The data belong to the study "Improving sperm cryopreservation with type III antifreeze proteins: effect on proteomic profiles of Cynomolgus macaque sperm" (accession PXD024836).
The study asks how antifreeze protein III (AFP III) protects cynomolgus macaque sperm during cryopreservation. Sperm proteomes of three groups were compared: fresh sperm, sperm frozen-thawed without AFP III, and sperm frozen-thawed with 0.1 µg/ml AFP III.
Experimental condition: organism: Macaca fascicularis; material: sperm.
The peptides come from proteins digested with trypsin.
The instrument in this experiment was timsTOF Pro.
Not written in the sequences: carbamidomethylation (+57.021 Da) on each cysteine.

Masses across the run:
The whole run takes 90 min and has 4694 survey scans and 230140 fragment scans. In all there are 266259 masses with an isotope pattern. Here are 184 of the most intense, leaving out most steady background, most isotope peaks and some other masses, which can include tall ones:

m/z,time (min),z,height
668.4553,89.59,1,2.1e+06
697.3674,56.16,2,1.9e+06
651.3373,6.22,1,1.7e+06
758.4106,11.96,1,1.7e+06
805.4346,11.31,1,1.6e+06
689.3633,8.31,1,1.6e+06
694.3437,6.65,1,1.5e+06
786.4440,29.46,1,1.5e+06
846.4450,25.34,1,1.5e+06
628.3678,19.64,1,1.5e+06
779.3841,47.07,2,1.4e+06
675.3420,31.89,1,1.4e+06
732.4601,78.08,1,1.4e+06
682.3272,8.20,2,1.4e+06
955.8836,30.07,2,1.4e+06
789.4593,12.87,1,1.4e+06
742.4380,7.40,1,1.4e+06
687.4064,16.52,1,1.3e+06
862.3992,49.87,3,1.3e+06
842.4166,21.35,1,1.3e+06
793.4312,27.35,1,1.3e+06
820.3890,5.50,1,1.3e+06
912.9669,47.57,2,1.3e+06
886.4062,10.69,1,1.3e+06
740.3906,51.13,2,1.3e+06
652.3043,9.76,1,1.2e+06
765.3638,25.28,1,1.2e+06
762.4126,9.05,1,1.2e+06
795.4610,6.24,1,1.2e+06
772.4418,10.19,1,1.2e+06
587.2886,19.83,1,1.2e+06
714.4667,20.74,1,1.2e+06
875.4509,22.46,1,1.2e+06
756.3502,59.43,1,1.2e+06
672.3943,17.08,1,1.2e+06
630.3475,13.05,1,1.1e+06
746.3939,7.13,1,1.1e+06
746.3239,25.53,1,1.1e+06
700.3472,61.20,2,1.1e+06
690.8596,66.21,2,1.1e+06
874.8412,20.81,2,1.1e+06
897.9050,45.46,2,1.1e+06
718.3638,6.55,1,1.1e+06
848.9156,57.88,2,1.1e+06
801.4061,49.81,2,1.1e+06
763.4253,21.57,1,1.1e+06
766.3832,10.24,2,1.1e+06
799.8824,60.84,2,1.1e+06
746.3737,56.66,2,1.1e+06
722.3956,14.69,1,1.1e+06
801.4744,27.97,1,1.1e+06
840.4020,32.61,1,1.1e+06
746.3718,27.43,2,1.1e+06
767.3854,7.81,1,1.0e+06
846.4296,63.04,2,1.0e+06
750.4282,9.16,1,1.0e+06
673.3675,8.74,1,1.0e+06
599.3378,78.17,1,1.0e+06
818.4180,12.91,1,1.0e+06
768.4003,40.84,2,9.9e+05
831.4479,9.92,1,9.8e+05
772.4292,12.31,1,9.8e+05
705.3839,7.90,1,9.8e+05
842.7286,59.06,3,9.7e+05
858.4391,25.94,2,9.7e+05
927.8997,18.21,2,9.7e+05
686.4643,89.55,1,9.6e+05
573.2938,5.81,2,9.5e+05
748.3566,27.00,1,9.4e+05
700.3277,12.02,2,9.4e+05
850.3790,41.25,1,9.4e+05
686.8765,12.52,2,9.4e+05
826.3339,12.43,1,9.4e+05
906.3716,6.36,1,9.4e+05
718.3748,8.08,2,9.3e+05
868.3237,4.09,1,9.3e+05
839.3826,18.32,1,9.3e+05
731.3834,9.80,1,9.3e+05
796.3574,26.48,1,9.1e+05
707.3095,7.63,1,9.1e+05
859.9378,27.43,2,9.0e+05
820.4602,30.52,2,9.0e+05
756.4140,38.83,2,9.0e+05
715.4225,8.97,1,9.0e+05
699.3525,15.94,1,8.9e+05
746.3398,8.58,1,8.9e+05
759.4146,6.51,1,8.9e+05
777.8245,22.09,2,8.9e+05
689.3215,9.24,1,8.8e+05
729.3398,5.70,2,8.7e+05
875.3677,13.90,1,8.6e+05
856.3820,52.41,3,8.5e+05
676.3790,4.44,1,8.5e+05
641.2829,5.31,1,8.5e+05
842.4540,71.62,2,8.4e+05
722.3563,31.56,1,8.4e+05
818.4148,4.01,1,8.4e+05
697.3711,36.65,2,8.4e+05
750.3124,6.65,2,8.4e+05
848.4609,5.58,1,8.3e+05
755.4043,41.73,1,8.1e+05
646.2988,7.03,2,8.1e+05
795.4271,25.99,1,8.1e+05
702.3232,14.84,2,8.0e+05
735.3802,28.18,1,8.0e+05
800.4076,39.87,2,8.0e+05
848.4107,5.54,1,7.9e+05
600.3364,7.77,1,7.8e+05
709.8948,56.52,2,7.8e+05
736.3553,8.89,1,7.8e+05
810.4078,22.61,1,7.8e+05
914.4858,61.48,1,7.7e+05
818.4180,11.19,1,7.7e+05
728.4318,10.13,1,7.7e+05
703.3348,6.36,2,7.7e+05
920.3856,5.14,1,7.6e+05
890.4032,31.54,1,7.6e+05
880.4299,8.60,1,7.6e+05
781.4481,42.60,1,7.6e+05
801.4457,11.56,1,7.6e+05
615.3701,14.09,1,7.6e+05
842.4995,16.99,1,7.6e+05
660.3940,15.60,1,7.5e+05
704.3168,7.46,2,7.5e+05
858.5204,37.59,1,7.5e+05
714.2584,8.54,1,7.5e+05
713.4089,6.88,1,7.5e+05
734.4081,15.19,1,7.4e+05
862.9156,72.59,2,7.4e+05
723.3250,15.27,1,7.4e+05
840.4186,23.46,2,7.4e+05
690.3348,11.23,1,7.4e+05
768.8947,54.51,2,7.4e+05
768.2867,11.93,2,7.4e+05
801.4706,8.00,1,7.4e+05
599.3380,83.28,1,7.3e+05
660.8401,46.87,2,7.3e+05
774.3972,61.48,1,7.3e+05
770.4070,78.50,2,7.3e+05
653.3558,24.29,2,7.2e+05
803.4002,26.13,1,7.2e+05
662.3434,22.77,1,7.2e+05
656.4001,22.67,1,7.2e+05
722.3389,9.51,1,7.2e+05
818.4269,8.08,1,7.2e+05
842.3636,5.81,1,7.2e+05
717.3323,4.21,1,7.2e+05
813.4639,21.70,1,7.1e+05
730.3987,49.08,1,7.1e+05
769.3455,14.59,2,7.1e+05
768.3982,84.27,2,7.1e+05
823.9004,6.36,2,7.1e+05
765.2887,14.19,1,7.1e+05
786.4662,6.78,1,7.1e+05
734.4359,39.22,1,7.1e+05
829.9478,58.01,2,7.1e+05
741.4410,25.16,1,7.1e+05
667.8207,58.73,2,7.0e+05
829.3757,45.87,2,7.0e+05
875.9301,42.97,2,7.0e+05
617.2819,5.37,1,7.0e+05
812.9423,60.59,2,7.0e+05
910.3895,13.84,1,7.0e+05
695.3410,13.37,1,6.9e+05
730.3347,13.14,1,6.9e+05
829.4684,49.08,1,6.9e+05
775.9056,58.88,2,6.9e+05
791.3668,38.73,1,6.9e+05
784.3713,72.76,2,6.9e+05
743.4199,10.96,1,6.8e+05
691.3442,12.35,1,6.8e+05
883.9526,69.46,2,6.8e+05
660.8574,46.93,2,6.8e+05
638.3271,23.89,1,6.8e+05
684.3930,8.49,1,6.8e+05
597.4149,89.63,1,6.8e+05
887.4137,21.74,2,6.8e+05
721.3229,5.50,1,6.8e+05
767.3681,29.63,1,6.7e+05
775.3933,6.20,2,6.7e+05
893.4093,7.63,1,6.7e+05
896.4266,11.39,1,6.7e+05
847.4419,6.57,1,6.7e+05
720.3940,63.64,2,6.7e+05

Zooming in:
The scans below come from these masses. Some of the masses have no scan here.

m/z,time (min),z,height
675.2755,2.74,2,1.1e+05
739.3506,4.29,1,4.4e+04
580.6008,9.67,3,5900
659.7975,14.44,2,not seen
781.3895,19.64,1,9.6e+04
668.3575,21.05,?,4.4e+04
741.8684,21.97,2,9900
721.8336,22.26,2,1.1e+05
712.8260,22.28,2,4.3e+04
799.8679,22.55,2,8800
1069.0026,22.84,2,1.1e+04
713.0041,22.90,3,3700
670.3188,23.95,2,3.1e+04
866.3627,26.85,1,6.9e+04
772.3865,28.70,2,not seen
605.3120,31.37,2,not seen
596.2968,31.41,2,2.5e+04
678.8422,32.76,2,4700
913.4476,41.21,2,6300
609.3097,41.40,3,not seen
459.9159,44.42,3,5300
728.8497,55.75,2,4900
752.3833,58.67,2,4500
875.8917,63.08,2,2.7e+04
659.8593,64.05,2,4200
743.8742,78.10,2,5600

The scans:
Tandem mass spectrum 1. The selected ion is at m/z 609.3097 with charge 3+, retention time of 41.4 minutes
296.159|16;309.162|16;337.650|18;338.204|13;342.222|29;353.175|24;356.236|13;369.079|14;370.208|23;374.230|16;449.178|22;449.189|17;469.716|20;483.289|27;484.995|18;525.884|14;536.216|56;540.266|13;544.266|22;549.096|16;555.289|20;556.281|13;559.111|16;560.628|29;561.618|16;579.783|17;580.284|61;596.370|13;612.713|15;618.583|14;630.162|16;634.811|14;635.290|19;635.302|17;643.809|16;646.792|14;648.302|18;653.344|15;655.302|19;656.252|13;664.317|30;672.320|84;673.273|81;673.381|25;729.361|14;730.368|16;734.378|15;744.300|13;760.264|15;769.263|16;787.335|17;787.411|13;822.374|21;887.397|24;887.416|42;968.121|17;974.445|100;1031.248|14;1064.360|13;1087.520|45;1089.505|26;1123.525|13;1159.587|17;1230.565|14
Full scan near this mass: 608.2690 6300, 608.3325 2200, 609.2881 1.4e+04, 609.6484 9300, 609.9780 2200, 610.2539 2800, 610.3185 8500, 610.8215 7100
Assignment: GAQLLGQALSTLHSCNR
Confidence in the match: 0.99
Labelled peaks: [(353.18, "b4-NH3"), (370.21, "b4"), (449.19, "y3"), (483.29, "b5"), (536.22, "y4"), (544.27, "y9^2"), (579.78, "y10^2"), (634.81, "y11-H2O^2"), (635.30, "y11-NH3^2"), (643.81, "y11^2"), (656.25, "y5-NH3"), (672.32, "y12^2"), (673.27, "y5"), (887.42, "y7"), (974.45, "y8"), (1087.52, "y9")]

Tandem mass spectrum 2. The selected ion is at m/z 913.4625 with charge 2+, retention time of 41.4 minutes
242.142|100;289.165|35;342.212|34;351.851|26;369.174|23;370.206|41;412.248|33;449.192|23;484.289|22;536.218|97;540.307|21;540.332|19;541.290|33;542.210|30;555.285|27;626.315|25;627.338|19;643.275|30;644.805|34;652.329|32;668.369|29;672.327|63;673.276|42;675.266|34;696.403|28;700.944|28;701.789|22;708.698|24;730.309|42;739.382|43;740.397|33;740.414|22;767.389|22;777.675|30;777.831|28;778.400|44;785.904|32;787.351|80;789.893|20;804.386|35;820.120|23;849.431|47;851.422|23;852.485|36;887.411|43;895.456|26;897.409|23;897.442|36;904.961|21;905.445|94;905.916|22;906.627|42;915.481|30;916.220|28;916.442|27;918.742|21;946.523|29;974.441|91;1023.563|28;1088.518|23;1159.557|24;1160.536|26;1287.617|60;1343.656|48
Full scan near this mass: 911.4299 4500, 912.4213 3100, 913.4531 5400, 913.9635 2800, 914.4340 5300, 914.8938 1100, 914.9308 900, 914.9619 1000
Same neutral mass as scan 1, at another charge and at about the same time. The peaks in common include that scan's b4, y3, y4, y5, y7, y8 and y12^2.
Assignment: GAQLLGQALSTLHSCNR
Confidence in the match: 0.99
Labelled peaks: [(289.17, "y2"), (342.21, "a4"), (370.21, "b4"), (449.19, "y3"), (536.22, "y4"), (540.31, "b6"), (668.37, "b7"), (672.33, "y12^2"), (673.28, "y5"), (849.43, "y15^2"), (852.49, "b9"), (887.41, "y7"), (904.96, "p-NH3^2"), (974.44, "y8"), (1023.56, "b11-NH3"), (1343.66, "y12")]

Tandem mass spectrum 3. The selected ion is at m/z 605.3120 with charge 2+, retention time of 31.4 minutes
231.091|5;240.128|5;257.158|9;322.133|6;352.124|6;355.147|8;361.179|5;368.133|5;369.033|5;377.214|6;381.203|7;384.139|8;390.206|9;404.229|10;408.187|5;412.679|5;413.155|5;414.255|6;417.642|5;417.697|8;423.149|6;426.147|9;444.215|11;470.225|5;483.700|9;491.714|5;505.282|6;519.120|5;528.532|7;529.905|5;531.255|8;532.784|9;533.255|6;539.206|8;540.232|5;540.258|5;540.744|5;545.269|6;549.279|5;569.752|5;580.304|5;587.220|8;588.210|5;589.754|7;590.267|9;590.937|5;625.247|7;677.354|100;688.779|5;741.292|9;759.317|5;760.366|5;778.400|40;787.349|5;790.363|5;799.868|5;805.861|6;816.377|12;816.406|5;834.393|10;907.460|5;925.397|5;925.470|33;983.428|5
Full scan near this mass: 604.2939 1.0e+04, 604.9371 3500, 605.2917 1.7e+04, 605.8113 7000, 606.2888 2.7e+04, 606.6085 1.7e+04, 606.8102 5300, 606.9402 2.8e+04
Assignment: AGGVFTPGAAFSK
Confidence in the match: 0.90
Labelled peaks: [(381.20, "y8-NH3^2"), (505.28, "y5-H2O"), (531.26, "PGAAFS internal"), (532.78, "y11-NH3^2"), (580.30, "y6"), (677.35, "y7"), (778.40, "y8"), (907.46, "y9-H2O"), (925.47, "y9")]

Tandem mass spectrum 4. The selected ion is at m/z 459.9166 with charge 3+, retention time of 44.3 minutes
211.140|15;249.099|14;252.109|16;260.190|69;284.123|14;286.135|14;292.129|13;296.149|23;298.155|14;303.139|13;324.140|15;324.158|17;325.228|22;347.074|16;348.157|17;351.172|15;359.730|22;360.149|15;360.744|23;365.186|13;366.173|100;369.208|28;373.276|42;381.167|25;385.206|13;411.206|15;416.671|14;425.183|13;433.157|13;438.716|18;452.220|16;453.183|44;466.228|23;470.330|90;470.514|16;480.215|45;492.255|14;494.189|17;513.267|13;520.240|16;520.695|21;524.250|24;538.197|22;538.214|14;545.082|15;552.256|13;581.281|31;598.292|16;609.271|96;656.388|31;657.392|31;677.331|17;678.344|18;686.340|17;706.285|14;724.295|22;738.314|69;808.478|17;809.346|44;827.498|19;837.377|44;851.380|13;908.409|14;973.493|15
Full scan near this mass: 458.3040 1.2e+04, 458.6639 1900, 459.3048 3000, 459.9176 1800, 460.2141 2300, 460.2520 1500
Assignment: VEHWGLDAPLLK
Confidence in the match: 0.99
Labelled peaks: [(260.19, "y2"), (284.12, "DAP internal"), (286.14, "GLD internal"), (366.17, "b3"), (373.28, "y3"), (453.18, "EHW internal"), (470.33, "y4"), (609.27, "b5"), (656.39, "y6"), (808.48, "y8-H2O"), (837.38, "b7"), (908.41, "b8")]

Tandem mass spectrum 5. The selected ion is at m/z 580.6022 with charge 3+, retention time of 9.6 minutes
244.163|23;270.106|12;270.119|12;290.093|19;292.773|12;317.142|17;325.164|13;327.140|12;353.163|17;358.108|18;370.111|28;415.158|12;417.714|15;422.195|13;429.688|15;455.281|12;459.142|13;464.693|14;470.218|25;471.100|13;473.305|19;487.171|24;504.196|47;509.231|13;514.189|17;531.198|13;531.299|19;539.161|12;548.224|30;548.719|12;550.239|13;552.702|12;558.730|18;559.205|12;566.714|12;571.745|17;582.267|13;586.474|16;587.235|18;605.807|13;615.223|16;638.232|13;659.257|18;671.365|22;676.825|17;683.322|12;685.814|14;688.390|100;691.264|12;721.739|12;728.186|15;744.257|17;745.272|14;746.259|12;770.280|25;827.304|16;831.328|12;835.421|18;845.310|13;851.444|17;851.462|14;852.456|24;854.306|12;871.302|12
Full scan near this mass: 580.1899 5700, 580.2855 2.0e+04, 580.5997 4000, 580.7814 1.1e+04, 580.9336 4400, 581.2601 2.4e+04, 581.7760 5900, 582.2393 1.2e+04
Assignment: unknown

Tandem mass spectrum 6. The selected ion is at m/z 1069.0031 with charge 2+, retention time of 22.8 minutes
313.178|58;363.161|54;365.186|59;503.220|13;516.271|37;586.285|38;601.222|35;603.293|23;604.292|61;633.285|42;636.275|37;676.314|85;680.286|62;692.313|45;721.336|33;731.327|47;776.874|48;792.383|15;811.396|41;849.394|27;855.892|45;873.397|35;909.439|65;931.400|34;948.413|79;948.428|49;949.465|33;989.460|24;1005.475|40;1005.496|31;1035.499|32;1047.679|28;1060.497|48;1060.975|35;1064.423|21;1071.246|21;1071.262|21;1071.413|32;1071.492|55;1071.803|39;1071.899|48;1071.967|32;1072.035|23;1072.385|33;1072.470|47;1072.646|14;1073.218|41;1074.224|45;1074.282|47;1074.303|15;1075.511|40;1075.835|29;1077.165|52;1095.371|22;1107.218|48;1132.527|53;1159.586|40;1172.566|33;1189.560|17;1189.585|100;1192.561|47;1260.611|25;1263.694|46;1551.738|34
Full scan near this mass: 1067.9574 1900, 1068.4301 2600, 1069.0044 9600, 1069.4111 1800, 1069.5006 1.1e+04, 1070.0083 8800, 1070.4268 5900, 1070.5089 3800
Assignment: GQELSAYQAPSPPAHSGFHR
Confidence in the match: 0.85
Labelled peaks: [(516.27, "y4"), (586.29, "b6"), (603.29, "y5"), (731.33, "b7-H2O"), (811.40, "y7"), (931.40, "b9-NH3"), (948.43, "b9"), (1005.50, "y9"), (1060.50, "p-NH3^2"), (1075.51, "y10-NH3"), (1132.53, "b11"), (1172.57, "y11-NH3"), (1189.59, "y11"), (1260.61, "y12"), (1551.74, "y14")]

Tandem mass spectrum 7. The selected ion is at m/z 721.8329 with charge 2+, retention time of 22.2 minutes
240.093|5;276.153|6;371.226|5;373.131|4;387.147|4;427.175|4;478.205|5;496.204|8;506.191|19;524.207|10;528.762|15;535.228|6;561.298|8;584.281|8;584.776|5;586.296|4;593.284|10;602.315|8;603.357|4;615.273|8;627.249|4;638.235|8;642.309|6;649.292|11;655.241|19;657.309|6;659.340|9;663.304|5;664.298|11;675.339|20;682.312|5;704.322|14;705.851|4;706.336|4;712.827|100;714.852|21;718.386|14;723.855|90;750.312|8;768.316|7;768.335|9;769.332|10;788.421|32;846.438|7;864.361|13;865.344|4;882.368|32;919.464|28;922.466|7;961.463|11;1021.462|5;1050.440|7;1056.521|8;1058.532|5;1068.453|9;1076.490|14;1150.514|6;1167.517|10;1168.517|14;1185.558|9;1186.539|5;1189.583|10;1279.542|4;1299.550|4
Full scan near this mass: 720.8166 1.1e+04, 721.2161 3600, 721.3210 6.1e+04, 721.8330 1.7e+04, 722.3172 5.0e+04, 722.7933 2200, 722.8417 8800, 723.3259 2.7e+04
Assignment: EQEHMINWVEK
Confidence in the match: 0.99
Labelled peaks: [(240.09, "b2-H2O"), (276.15, "y2"), (387.15, "b3"), (506.19, "b4-H2O"), (524.21, "b4"), (528.76, "y8^2"), (561.30, "y4"), (584.28, "y9-H2O^2"), (584.78, "y9-NH3^2"), (593.28, "y9^2"), (627.25, "a5"), (655.24, "b5"), (657.31, "y10^2"), (675.34, "y5"), (712.83, "p-H2O^2"), (750.31, "b6-H2O"), (768.34, "b6"), (788.42, "y6"), (864.36, "b7-H2O"), (865.34, "b7-NH3"), (882.37, "b7"), (919.46, "y7"), (1050.44, "b8-H2O"), (1056.52, "y8"), (1068.45, "b8"), (1167.52, "b9"), (1168.52, "b9 iso1"), (1185.56, "y9"), (1279.54, "b10-NH3")]

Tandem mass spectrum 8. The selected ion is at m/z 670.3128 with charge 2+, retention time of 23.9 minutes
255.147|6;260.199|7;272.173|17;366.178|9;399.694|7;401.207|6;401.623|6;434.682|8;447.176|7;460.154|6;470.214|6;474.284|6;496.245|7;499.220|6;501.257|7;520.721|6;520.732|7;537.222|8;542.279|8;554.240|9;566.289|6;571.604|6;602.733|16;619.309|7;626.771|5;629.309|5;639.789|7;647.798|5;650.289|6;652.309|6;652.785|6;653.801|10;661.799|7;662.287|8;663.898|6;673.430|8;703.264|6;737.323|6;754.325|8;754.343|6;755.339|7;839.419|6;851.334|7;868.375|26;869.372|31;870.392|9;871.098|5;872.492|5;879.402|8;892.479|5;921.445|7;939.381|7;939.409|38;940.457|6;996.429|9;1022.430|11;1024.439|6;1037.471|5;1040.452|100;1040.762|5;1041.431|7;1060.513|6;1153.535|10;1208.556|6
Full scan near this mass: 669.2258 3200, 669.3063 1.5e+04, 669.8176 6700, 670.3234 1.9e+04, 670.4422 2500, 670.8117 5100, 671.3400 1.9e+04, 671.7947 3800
Assignment: WLTANEEYTGR
Confidence in the match: 0.99
Labelled peaks: [(272.17, "a2"), (401.21, "b3"), (434.68, "y7^2"), (470.21, "y8^2"), (496.25, "y4"), (520.73, "y9^2"), (661.80, "p-NH3^2"), (754.34, "y6"), (851.33, "y7-NH3"), (868.38, "y7"), (939.41, "y8"), (1022.43, "y9-H2O"), (1040.45, "y9"), (1153.54, "y10")]

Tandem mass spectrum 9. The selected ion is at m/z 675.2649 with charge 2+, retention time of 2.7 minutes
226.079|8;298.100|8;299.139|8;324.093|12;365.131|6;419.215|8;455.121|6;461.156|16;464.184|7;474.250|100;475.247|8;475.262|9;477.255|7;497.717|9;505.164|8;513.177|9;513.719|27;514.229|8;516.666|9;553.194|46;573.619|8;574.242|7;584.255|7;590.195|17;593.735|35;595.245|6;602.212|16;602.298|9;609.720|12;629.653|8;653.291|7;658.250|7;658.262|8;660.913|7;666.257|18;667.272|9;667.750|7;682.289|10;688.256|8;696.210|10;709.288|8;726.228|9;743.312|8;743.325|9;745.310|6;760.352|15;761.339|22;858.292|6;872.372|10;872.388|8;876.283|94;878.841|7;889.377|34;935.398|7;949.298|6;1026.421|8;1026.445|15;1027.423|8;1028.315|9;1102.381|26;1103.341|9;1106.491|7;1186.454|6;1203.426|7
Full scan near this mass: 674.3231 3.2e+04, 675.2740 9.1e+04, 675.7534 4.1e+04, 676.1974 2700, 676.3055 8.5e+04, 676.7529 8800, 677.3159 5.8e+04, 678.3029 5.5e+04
Assignment: YCHEGNDPETK
Confidence in the match: 0.99
Labelled peaks: [(324.09, "b2"), (461.16, "b3"), (474.25, "y4"), (513.72, "y9^2"), (590.20, "b4"), (593.74, "y10^2"), (602.21, "b10^2"), (666.26, "p-H2O^2"), (743.33, "y7-NH3"), (760.35, "y7"), (858.29, "b7-H2O"), (872.37, "y8-NH3"), (876.28, "b7"), (889.38, "y8"), (1026.45, "y9"), (1102.38, "b9"), (1186.45, "y10"), (1203.43, "b10")]

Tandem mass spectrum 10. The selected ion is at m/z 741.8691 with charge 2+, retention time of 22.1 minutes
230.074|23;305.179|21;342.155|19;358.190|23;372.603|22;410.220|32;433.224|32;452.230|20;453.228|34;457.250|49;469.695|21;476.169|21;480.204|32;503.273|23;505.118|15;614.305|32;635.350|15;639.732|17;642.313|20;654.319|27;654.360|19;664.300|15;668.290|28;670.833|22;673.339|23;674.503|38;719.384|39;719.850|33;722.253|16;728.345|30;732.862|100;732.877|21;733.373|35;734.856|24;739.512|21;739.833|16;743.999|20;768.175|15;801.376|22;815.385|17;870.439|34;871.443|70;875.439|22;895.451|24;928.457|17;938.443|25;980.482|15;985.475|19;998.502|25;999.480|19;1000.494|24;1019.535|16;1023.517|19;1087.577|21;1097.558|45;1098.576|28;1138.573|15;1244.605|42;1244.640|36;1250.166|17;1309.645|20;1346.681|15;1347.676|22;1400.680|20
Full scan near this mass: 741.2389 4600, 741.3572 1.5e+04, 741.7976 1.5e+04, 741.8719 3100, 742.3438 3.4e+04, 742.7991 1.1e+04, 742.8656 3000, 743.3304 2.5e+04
Assignment: HTFVQSESHLAAR
Confidence in the match: 0.99
Labelled peaks: [(342.16, "b6-NH3^2"), (358.19, "a3"), (614.31, "y11-NH3^2"), (654.36, "y6"), (673.34, "y12^2"), (732.88, "p-H2O^2"), (733.37, "p-NH3^2"), (870.44, "y8"), (980.48, "y9-H2O"), (998.50, "y9"), (1097.56, "y10"), (1244.64, "y11")]

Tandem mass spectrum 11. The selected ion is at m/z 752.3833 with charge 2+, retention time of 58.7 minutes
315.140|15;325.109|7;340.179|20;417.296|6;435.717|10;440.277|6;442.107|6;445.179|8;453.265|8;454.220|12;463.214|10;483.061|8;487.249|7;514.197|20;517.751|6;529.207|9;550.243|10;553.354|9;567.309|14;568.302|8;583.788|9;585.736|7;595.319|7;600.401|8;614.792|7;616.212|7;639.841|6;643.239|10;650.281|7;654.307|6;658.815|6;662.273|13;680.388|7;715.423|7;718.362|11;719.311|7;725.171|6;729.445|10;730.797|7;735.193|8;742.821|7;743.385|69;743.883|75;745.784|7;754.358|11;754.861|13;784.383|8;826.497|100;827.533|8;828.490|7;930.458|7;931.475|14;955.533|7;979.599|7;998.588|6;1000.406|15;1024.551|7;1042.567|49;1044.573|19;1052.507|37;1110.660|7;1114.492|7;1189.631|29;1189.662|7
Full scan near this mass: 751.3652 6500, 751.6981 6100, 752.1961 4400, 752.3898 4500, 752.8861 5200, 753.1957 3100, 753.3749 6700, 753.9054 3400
Assignment: QWFSEPENILIK
Confidence in the match: 0.99
Labelled peaks: [(315.14, "b2"), (445.18, "b3-NH3"), (567.31, "PENIL internal"), (595.32, "y10^2"), (600.40, "y5"), (680.39, "PENILI internal"), (729.45, "y6"), (743.39, "p-H2O^2"), (743.88, "p-H2O^2 iso1"), (826.50, "y7"), (955.53, "y8"), (1000.41, "b8-H2O"), (1024.55, "y9-H2O"), (1042.57, "y9"), (1189.63, "y10")]

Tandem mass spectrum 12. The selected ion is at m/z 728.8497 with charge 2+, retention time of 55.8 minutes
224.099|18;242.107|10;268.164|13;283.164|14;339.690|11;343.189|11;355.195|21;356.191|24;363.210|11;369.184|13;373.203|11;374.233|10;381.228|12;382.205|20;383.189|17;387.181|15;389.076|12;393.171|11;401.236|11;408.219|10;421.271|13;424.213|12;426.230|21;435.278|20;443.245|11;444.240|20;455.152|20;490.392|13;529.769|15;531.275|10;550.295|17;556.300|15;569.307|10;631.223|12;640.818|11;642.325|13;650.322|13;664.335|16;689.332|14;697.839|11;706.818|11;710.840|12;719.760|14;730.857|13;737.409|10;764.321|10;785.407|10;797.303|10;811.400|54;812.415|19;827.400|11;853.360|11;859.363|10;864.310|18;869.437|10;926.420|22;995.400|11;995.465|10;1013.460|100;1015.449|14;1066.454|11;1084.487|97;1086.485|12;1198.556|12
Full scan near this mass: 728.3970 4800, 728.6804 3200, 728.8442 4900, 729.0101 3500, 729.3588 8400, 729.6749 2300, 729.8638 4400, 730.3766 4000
Assignment: GTTLASDFNDFIR
Confidence in the match: 0.99
Labelled peaks: [(242.11, "b3-H2O"), (355.20, "b4-H2O"), (373.20, "b4"), (387.18, "LASD internal"), (426.23, "b5-H2O"), (444.24, "b5"), (531.28, "b6"), (550.30, "y4"), (640.82, "y11-H2O^2"), (664.34, "y5"), (811.40, "y6"), (926.42, "y7"), (995.47, "y8-H2O"), (1013.46, "y8"), (1084.49, "y9")]

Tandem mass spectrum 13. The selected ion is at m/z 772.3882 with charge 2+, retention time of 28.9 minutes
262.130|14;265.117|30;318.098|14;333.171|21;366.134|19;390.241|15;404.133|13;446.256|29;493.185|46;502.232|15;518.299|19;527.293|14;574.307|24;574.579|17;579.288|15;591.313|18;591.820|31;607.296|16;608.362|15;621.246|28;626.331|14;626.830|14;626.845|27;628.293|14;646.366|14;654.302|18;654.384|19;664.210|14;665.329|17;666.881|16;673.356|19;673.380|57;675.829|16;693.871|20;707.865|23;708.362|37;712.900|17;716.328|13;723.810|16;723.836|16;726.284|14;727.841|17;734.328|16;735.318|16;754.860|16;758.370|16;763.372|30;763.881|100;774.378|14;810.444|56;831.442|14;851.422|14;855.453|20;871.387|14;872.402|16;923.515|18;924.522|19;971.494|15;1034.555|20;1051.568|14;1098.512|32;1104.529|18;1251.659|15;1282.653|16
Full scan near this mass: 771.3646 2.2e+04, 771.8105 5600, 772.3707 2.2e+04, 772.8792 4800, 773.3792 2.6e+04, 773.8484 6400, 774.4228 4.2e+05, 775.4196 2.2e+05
Assignment: EYAEQLHVQLADK
Confidence in the match: 0.99
Labelled peaks: [(265.12, "a2"), (333.17, "y3"), (446.26, "y4"), (493.19, "b4"), (574.31, "y5"), (621.25, "b5"), (626.33, "y11^2"), (626.83, "y11^2 iso1"), (673.38, "y6"), (707.87, "y12^2"), (708.36, "y12^2 iso1"), (716.33, "b6-H2O"), (734.33, "b6"), (763.37, "p-H2O^2"), (763.88, "p-NH3^2"), (810.44, "y7"), (871.39, "b7"), (923.52, "y8"), (924.52, "y8 iso1"), (1034.56, "y9-NH3"), (1051.57, "y9"), (1098.51, "b9"), (1251.66, "y11")]

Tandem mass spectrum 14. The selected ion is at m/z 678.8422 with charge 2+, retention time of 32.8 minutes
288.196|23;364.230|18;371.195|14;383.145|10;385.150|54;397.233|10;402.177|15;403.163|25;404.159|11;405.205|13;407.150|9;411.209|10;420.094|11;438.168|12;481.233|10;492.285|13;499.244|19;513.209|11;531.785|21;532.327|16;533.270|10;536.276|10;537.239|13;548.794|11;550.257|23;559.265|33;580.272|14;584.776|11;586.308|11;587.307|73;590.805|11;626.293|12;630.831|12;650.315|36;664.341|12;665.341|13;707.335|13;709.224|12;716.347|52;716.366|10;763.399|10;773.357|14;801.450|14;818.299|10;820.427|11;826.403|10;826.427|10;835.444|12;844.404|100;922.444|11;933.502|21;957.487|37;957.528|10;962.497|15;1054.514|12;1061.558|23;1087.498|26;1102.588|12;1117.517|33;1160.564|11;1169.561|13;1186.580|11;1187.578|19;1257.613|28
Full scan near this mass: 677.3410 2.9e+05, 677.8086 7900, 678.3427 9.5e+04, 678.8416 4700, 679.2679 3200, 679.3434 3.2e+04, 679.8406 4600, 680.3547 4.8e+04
Assignment: VAVNDAHLLQYN
Confidence in the match: 0.99
Labelled peaks: [(407.15, "y3-NH3"), (481.23, "b5-H2O"), (499.24, "b5"), (584.78, "y10-H2O^2"), (707.34, "b7"), (820.43, "b8"), (933.50, "b9"), (1061.56, "b10"), (1087.50, "y9"), (1169.56, "y10-NH3"), (1186.58, "y10"), (1257.61, "y11")]

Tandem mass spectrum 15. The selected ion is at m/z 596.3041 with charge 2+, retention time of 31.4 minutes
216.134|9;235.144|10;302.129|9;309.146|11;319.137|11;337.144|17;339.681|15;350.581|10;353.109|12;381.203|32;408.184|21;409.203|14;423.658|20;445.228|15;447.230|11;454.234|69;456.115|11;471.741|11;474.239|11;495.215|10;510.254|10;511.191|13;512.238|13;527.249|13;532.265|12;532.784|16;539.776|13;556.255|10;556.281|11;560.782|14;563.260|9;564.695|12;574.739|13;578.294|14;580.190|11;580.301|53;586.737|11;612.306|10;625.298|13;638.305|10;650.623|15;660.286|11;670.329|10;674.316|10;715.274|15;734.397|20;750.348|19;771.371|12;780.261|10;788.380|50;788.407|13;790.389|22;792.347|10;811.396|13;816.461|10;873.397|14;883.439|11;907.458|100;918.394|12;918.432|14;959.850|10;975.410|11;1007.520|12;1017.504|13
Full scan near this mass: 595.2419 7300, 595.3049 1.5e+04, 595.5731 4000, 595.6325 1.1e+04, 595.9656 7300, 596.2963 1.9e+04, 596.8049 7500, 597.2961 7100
Assignment: unknown

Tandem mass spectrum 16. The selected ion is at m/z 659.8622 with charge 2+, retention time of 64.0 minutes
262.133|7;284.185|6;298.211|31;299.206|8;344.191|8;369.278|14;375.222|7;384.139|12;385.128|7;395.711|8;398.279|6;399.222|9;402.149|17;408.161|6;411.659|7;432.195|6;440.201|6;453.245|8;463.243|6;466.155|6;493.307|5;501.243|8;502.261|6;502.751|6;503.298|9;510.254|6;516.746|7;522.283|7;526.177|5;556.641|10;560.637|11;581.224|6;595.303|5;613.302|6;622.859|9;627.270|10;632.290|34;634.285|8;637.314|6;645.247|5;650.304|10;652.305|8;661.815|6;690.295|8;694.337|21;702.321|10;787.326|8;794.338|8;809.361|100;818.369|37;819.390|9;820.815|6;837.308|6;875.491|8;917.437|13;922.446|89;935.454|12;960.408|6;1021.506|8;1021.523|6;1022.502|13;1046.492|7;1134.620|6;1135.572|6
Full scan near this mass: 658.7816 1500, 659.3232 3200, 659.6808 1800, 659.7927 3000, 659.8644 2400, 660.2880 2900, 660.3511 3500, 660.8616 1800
Assignment: LALVIN(+0.98)GDFLDK
Confidence in the match: 0.99
Labelled peaks: [(298.21, "b3"), (375.22, "y3"), (502.26, "y9-H2O^2"), (502.75, "y9-NH3^2"), (522.28, "y4"), (637.31, "y5"), (694.34, "y6"), (809.36, "y7"), (922.45, "y8"), (1021.52, "y9")]

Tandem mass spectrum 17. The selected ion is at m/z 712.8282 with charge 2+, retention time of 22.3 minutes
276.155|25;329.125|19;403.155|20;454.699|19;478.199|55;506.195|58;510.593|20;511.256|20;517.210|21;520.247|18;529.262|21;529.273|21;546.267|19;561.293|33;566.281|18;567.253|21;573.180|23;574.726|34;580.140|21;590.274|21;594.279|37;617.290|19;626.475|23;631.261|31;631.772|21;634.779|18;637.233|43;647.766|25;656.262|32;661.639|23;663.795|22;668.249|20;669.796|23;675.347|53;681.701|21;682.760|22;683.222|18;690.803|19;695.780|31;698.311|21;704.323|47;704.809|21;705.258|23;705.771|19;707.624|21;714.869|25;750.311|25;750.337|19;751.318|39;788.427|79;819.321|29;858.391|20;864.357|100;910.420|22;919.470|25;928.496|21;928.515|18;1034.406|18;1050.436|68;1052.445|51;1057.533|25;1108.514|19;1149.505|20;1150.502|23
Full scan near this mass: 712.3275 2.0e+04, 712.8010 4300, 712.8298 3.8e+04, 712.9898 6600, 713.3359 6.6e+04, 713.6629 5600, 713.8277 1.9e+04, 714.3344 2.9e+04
Assignment: (-18.01)-EQEHMINWVEK
Confidence in the match: 0.40
Labelled peaks: [(276.16, "y2"), (478.20, "a4"), (506.20, "b4"), (517.21, "b8-NH3^2"), (520.25, "y8-NH3^2"), (561.29, "y4"), (631.26, "b10-NH3^2"), (637.23, "b5"), (675.35, "y5"), (704.32, "p-NH3^2"), (750.31, "b6"), (788.43, "y6"), (864.36, "b7"), (919.47, "y7"), (1050.44, "b8"), (1149.51, "b9"), (1150.50, "b9 iso1")]

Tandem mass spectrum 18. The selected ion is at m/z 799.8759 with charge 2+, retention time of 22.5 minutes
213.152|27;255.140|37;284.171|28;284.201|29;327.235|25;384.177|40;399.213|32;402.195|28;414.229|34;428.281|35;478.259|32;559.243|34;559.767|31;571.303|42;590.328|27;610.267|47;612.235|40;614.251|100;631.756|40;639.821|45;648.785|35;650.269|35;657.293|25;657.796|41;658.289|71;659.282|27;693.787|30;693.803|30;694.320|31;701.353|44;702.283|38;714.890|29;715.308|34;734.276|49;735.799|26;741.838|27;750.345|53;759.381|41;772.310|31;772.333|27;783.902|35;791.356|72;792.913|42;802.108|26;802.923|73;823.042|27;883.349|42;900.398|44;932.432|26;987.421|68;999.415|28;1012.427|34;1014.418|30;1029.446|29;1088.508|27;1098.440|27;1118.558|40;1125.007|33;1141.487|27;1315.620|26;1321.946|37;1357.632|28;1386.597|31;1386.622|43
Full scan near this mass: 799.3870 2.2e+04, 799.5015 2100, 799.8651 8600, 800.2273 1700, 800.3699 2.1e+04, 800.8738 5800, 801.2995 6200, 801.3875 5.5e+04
Assignment: VLAADTQQCGDGVHK
Confidence in the match: 0.99
Labelled peaks: [(284.17, "y2"), (284.20, "b3"), (571.30, "b6"), (614.25, "y11-NH3^2"), (658.29, "y12^2"), (693.80, "y13^2"), (741.84, "y14-NH3^2"), (750.35, "y14^2"), (772.33, "y7"), (791.36, "p-NH3^2"), (900.40, "y8"), (1141.49, "b11-H2O"), (1315.62, "b13"), (1386.60, "y13")]

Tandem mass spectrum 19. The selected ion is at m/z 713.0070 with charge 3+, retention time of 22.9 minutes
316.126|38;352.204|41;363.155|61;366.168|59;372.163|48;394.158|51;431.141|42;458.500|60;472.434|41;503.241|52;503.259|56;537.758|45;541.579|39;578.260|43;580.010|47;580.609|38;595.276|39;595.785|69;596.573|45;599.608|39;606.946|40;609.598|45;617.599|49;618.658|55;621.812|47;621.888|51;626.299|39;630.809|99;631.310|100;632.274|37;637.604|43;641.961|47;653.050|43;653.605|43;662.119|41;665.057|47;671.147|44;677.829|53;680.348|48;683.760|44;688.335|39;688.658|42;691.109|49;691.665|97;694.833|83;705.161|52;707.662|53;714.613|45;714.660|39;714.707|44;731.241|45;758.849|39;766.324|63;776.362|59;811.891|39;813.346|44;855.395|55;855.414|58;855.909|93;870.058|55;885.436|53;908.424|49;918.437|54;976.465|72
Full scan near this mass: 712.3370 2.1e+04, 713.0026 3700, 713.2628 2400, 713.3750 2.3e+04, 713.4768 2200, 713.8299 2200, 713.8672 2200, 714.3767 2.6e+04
Assignment: GQELSAYQAPSPPAHSGFHR
Confidence in the match: 0.75
Labelled peaks: [(503.26, "y9^2"), (537.76, "y10-H2O^2"), (621.81, "y12-H2O^2"), (630.81, "y12^2"), (631.31, "y12^2 iso1"), (694.83, "y13^2"), (758.85, "b15-H2O^2"), (776.36, "y14^2"), (811.89, "y15^2"), (855.41, "y16^2"), (855.91, "y16^2 iso1"), (908.42, "y8"), (976.47, "y18^2")]

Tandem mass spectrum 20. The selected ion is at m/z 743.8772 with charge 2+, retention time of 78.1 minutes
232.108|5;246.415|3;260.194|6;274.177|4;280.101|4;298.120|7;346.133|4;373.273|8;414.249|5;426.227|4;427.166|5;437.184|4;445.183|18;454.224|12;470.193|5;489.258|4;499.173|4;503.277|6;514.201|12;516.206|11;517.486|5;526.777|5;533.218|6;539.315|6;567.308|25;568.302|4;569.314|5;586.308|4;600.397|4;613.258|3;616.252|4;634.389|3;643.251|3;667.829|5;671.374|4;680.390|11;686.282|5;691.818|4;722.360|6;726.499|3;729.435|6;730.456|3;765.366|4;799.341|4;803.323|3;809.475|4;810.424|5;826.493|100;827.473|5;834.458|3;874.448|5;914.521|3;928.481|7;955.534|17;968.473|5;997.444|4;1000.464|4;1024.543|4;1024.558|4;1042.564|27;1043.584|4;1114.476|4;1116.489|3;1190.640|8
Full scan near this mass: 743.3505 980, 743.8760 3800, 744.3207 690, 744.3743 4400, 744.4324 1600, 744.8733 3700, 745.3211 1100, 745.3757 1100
Relative to scan 11, the neutral mass is about 17.01 Da lighter. Shared peaks include scan 11's y5, y6, y7, y8 and y9. Shifted by that mass: scan 11's b2 to 298.12.
Assignment: (-17.03)-QWFSEPENILIK
Confidence in the match: 0.99
Labelled peaks: [(260.19, "y2"), (280.10, "b2-H2O"), (298.12, "b2"), (373.27, "y3"), (445.18, "b3"), (454.22, "PENI internal"), (514.20, "b4-H2O"), (567.31, "PENIL internal"), (586.31, "y10-H2O^2"), (600.40, "y5"), (643.25, "b5-H2O"), (680.39, "PENILI internal"), (729.44, "y6"), (809.48, "y7-NH3"), (826.49, "y7"), (955.53, "y8"), (1024.56, "y9-H2O"), (1042.56, "y9"), (1114.48, "b9")]

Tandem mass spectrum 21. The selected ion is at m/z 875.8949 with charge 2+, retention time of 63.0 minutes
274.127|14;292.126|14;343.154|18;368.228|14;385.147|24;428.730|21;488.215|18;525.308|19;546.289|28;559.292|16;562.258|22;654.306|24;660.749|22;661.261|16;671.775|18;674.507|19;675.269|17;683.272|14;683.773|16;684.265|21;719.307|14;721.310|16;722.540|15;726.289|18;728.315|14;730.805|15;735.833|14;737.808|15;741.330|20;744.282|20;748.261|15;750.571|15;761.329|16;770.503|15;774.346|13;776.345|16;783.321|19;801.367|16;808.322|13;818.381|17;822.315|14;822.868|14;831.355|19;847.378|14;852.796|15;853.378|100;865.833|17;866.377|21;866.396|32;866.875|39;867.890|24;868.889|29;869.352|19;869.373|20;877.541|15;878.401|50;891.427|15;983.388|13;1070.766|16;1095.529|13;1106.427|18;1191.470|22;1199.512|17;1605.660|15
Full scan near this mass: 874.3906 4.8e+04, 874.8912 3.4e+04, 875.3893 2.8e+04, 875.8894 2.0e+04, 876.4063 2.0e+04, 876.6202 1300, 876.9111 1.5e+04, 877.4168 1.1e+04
Assignment: unassigned

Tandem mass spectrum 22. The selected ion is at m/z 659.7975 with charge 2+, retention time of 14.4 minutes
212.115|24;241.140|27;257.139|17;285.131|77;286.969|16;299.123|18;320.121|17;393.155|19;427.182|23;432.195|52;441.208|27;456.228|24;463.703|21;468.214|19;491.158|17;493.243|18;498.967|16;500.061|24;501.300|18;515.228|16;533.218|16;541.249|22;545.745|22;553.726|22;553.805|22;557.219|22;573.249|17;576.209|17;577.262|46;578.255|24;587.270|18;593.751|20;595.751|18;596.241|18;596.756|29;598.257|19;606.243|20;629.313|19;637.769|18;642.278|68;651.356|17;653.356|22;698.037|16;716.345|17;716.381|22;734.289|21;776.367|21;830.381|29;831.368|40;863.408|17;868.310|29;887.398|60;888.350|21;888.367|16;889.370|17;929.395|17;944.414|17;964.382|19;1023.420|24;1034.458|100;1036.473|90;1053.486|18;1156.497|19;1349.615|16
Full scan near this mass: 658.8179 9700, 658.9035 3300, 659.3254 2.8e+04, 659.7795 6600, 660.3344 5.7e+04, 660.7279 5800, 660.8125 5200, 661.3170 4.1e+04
Assignment: FHFGDSLCAHK
Confidence in the match: 0.90
Labelled peaks: [(257.14, "a2"), (285.13, "b2"), (320.12, "FGD internal"), (432.20, "b3"), (515.23, "y4"), (577.26, "y10-H2O^2"), (830.38, "y7"), (887.40, "y8"), (964.38, "b8"), (1034.46, "y9")]

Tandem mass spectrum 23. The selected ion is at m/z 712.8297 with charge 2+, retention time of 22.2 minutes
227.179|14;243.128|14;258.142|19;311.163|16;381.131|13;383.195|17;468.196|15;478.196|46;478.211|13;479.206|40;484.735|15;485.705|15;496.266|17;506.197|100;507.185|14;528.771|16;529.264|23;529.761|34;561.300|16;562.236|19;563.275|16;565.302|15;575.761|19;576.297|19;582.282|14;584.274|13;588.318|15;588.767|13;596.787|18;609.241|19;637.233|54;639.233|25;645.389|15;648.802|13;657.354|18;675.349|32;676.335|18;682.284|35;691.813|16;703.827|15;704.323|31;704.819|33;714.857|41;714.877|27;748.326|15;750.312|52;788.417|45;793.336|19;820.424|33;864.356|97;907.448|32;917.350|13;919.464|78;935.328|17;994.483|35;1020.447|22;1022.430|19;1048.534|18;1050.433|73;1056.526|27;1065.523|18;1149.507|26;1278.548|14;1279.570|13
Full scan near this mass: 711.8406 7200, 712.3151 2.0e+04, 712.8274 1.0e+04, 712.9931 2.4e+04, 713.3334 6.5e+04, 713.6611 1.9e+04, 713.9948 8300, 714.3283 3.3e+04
Assignment: (-18.01)-EQEHMINWVEK
Confidence in the match: 0.45
Labelled peaks: [(258.14, "y2-H2O"), (506.20, "b4"), (528.77, "y8^2"), (561.30, "y4"), (584.27, "y9-H2O^2"), (609.24, "a5"), (637.23, "b5"), (648.80, "y10-NH3^2"), (675.35, "y5"), (703.83, "p-H2O^2"), (704.32, "p-NH3^2"), (704.82, "p-NH3^2 iso1"), (750.31, "b6"), (788.42, "y6"), (864.36, "b7"), (919.46, "y7"), (1050.43, "b8"), (1056.53, "y8"), (1149.51, "b9"), (1278.55, "b10")]

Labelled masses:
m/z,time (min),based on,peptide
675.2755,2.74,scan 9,YCHEGNDPETK
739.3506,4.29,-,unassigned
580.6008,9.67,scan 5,unassigned
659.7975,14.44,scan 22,FHFGDSLCAHK
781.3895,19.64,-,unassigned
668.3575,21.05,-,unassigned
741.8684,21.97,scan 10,HTFVQSESHLAAR
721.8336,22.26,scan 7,EQEHMINWVEK
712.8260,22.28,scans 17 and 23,(-18.01)-EQEHMINWVEK (only a guess)
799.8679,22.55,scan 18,VLAADTQQCGDGVHK
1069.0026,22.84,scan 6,GQELSAYQAPSPPAHSGFHR
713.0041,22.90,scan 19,GQELSAYQAPSPPAHSGFHR (uncertain)
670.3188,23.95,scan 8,WLTANEEYTGR
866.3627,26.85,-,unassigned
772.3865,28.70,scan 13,EYAEQLHVQLADK
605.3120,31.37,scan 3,AGGVFTPGAAFSK
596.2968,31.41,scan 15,unassigned
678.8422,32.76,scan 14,VAVNDAHLLQYN
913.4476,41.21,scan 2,GAQLLGQALSTLHSCNR
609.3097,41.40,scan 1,GAQLLGQALSTLHSCNR
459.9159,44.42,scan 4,VEHWGLDAPLLK
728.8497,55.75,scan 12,GTTLASDFNDFIR
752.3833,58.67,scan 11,QWFSEPENILIK
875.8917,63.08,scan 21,unassigned
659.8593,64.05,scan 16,LALVIN(+0.98)GDFLDK
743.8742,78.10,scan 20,(-17.03)-QWFSEPENILIK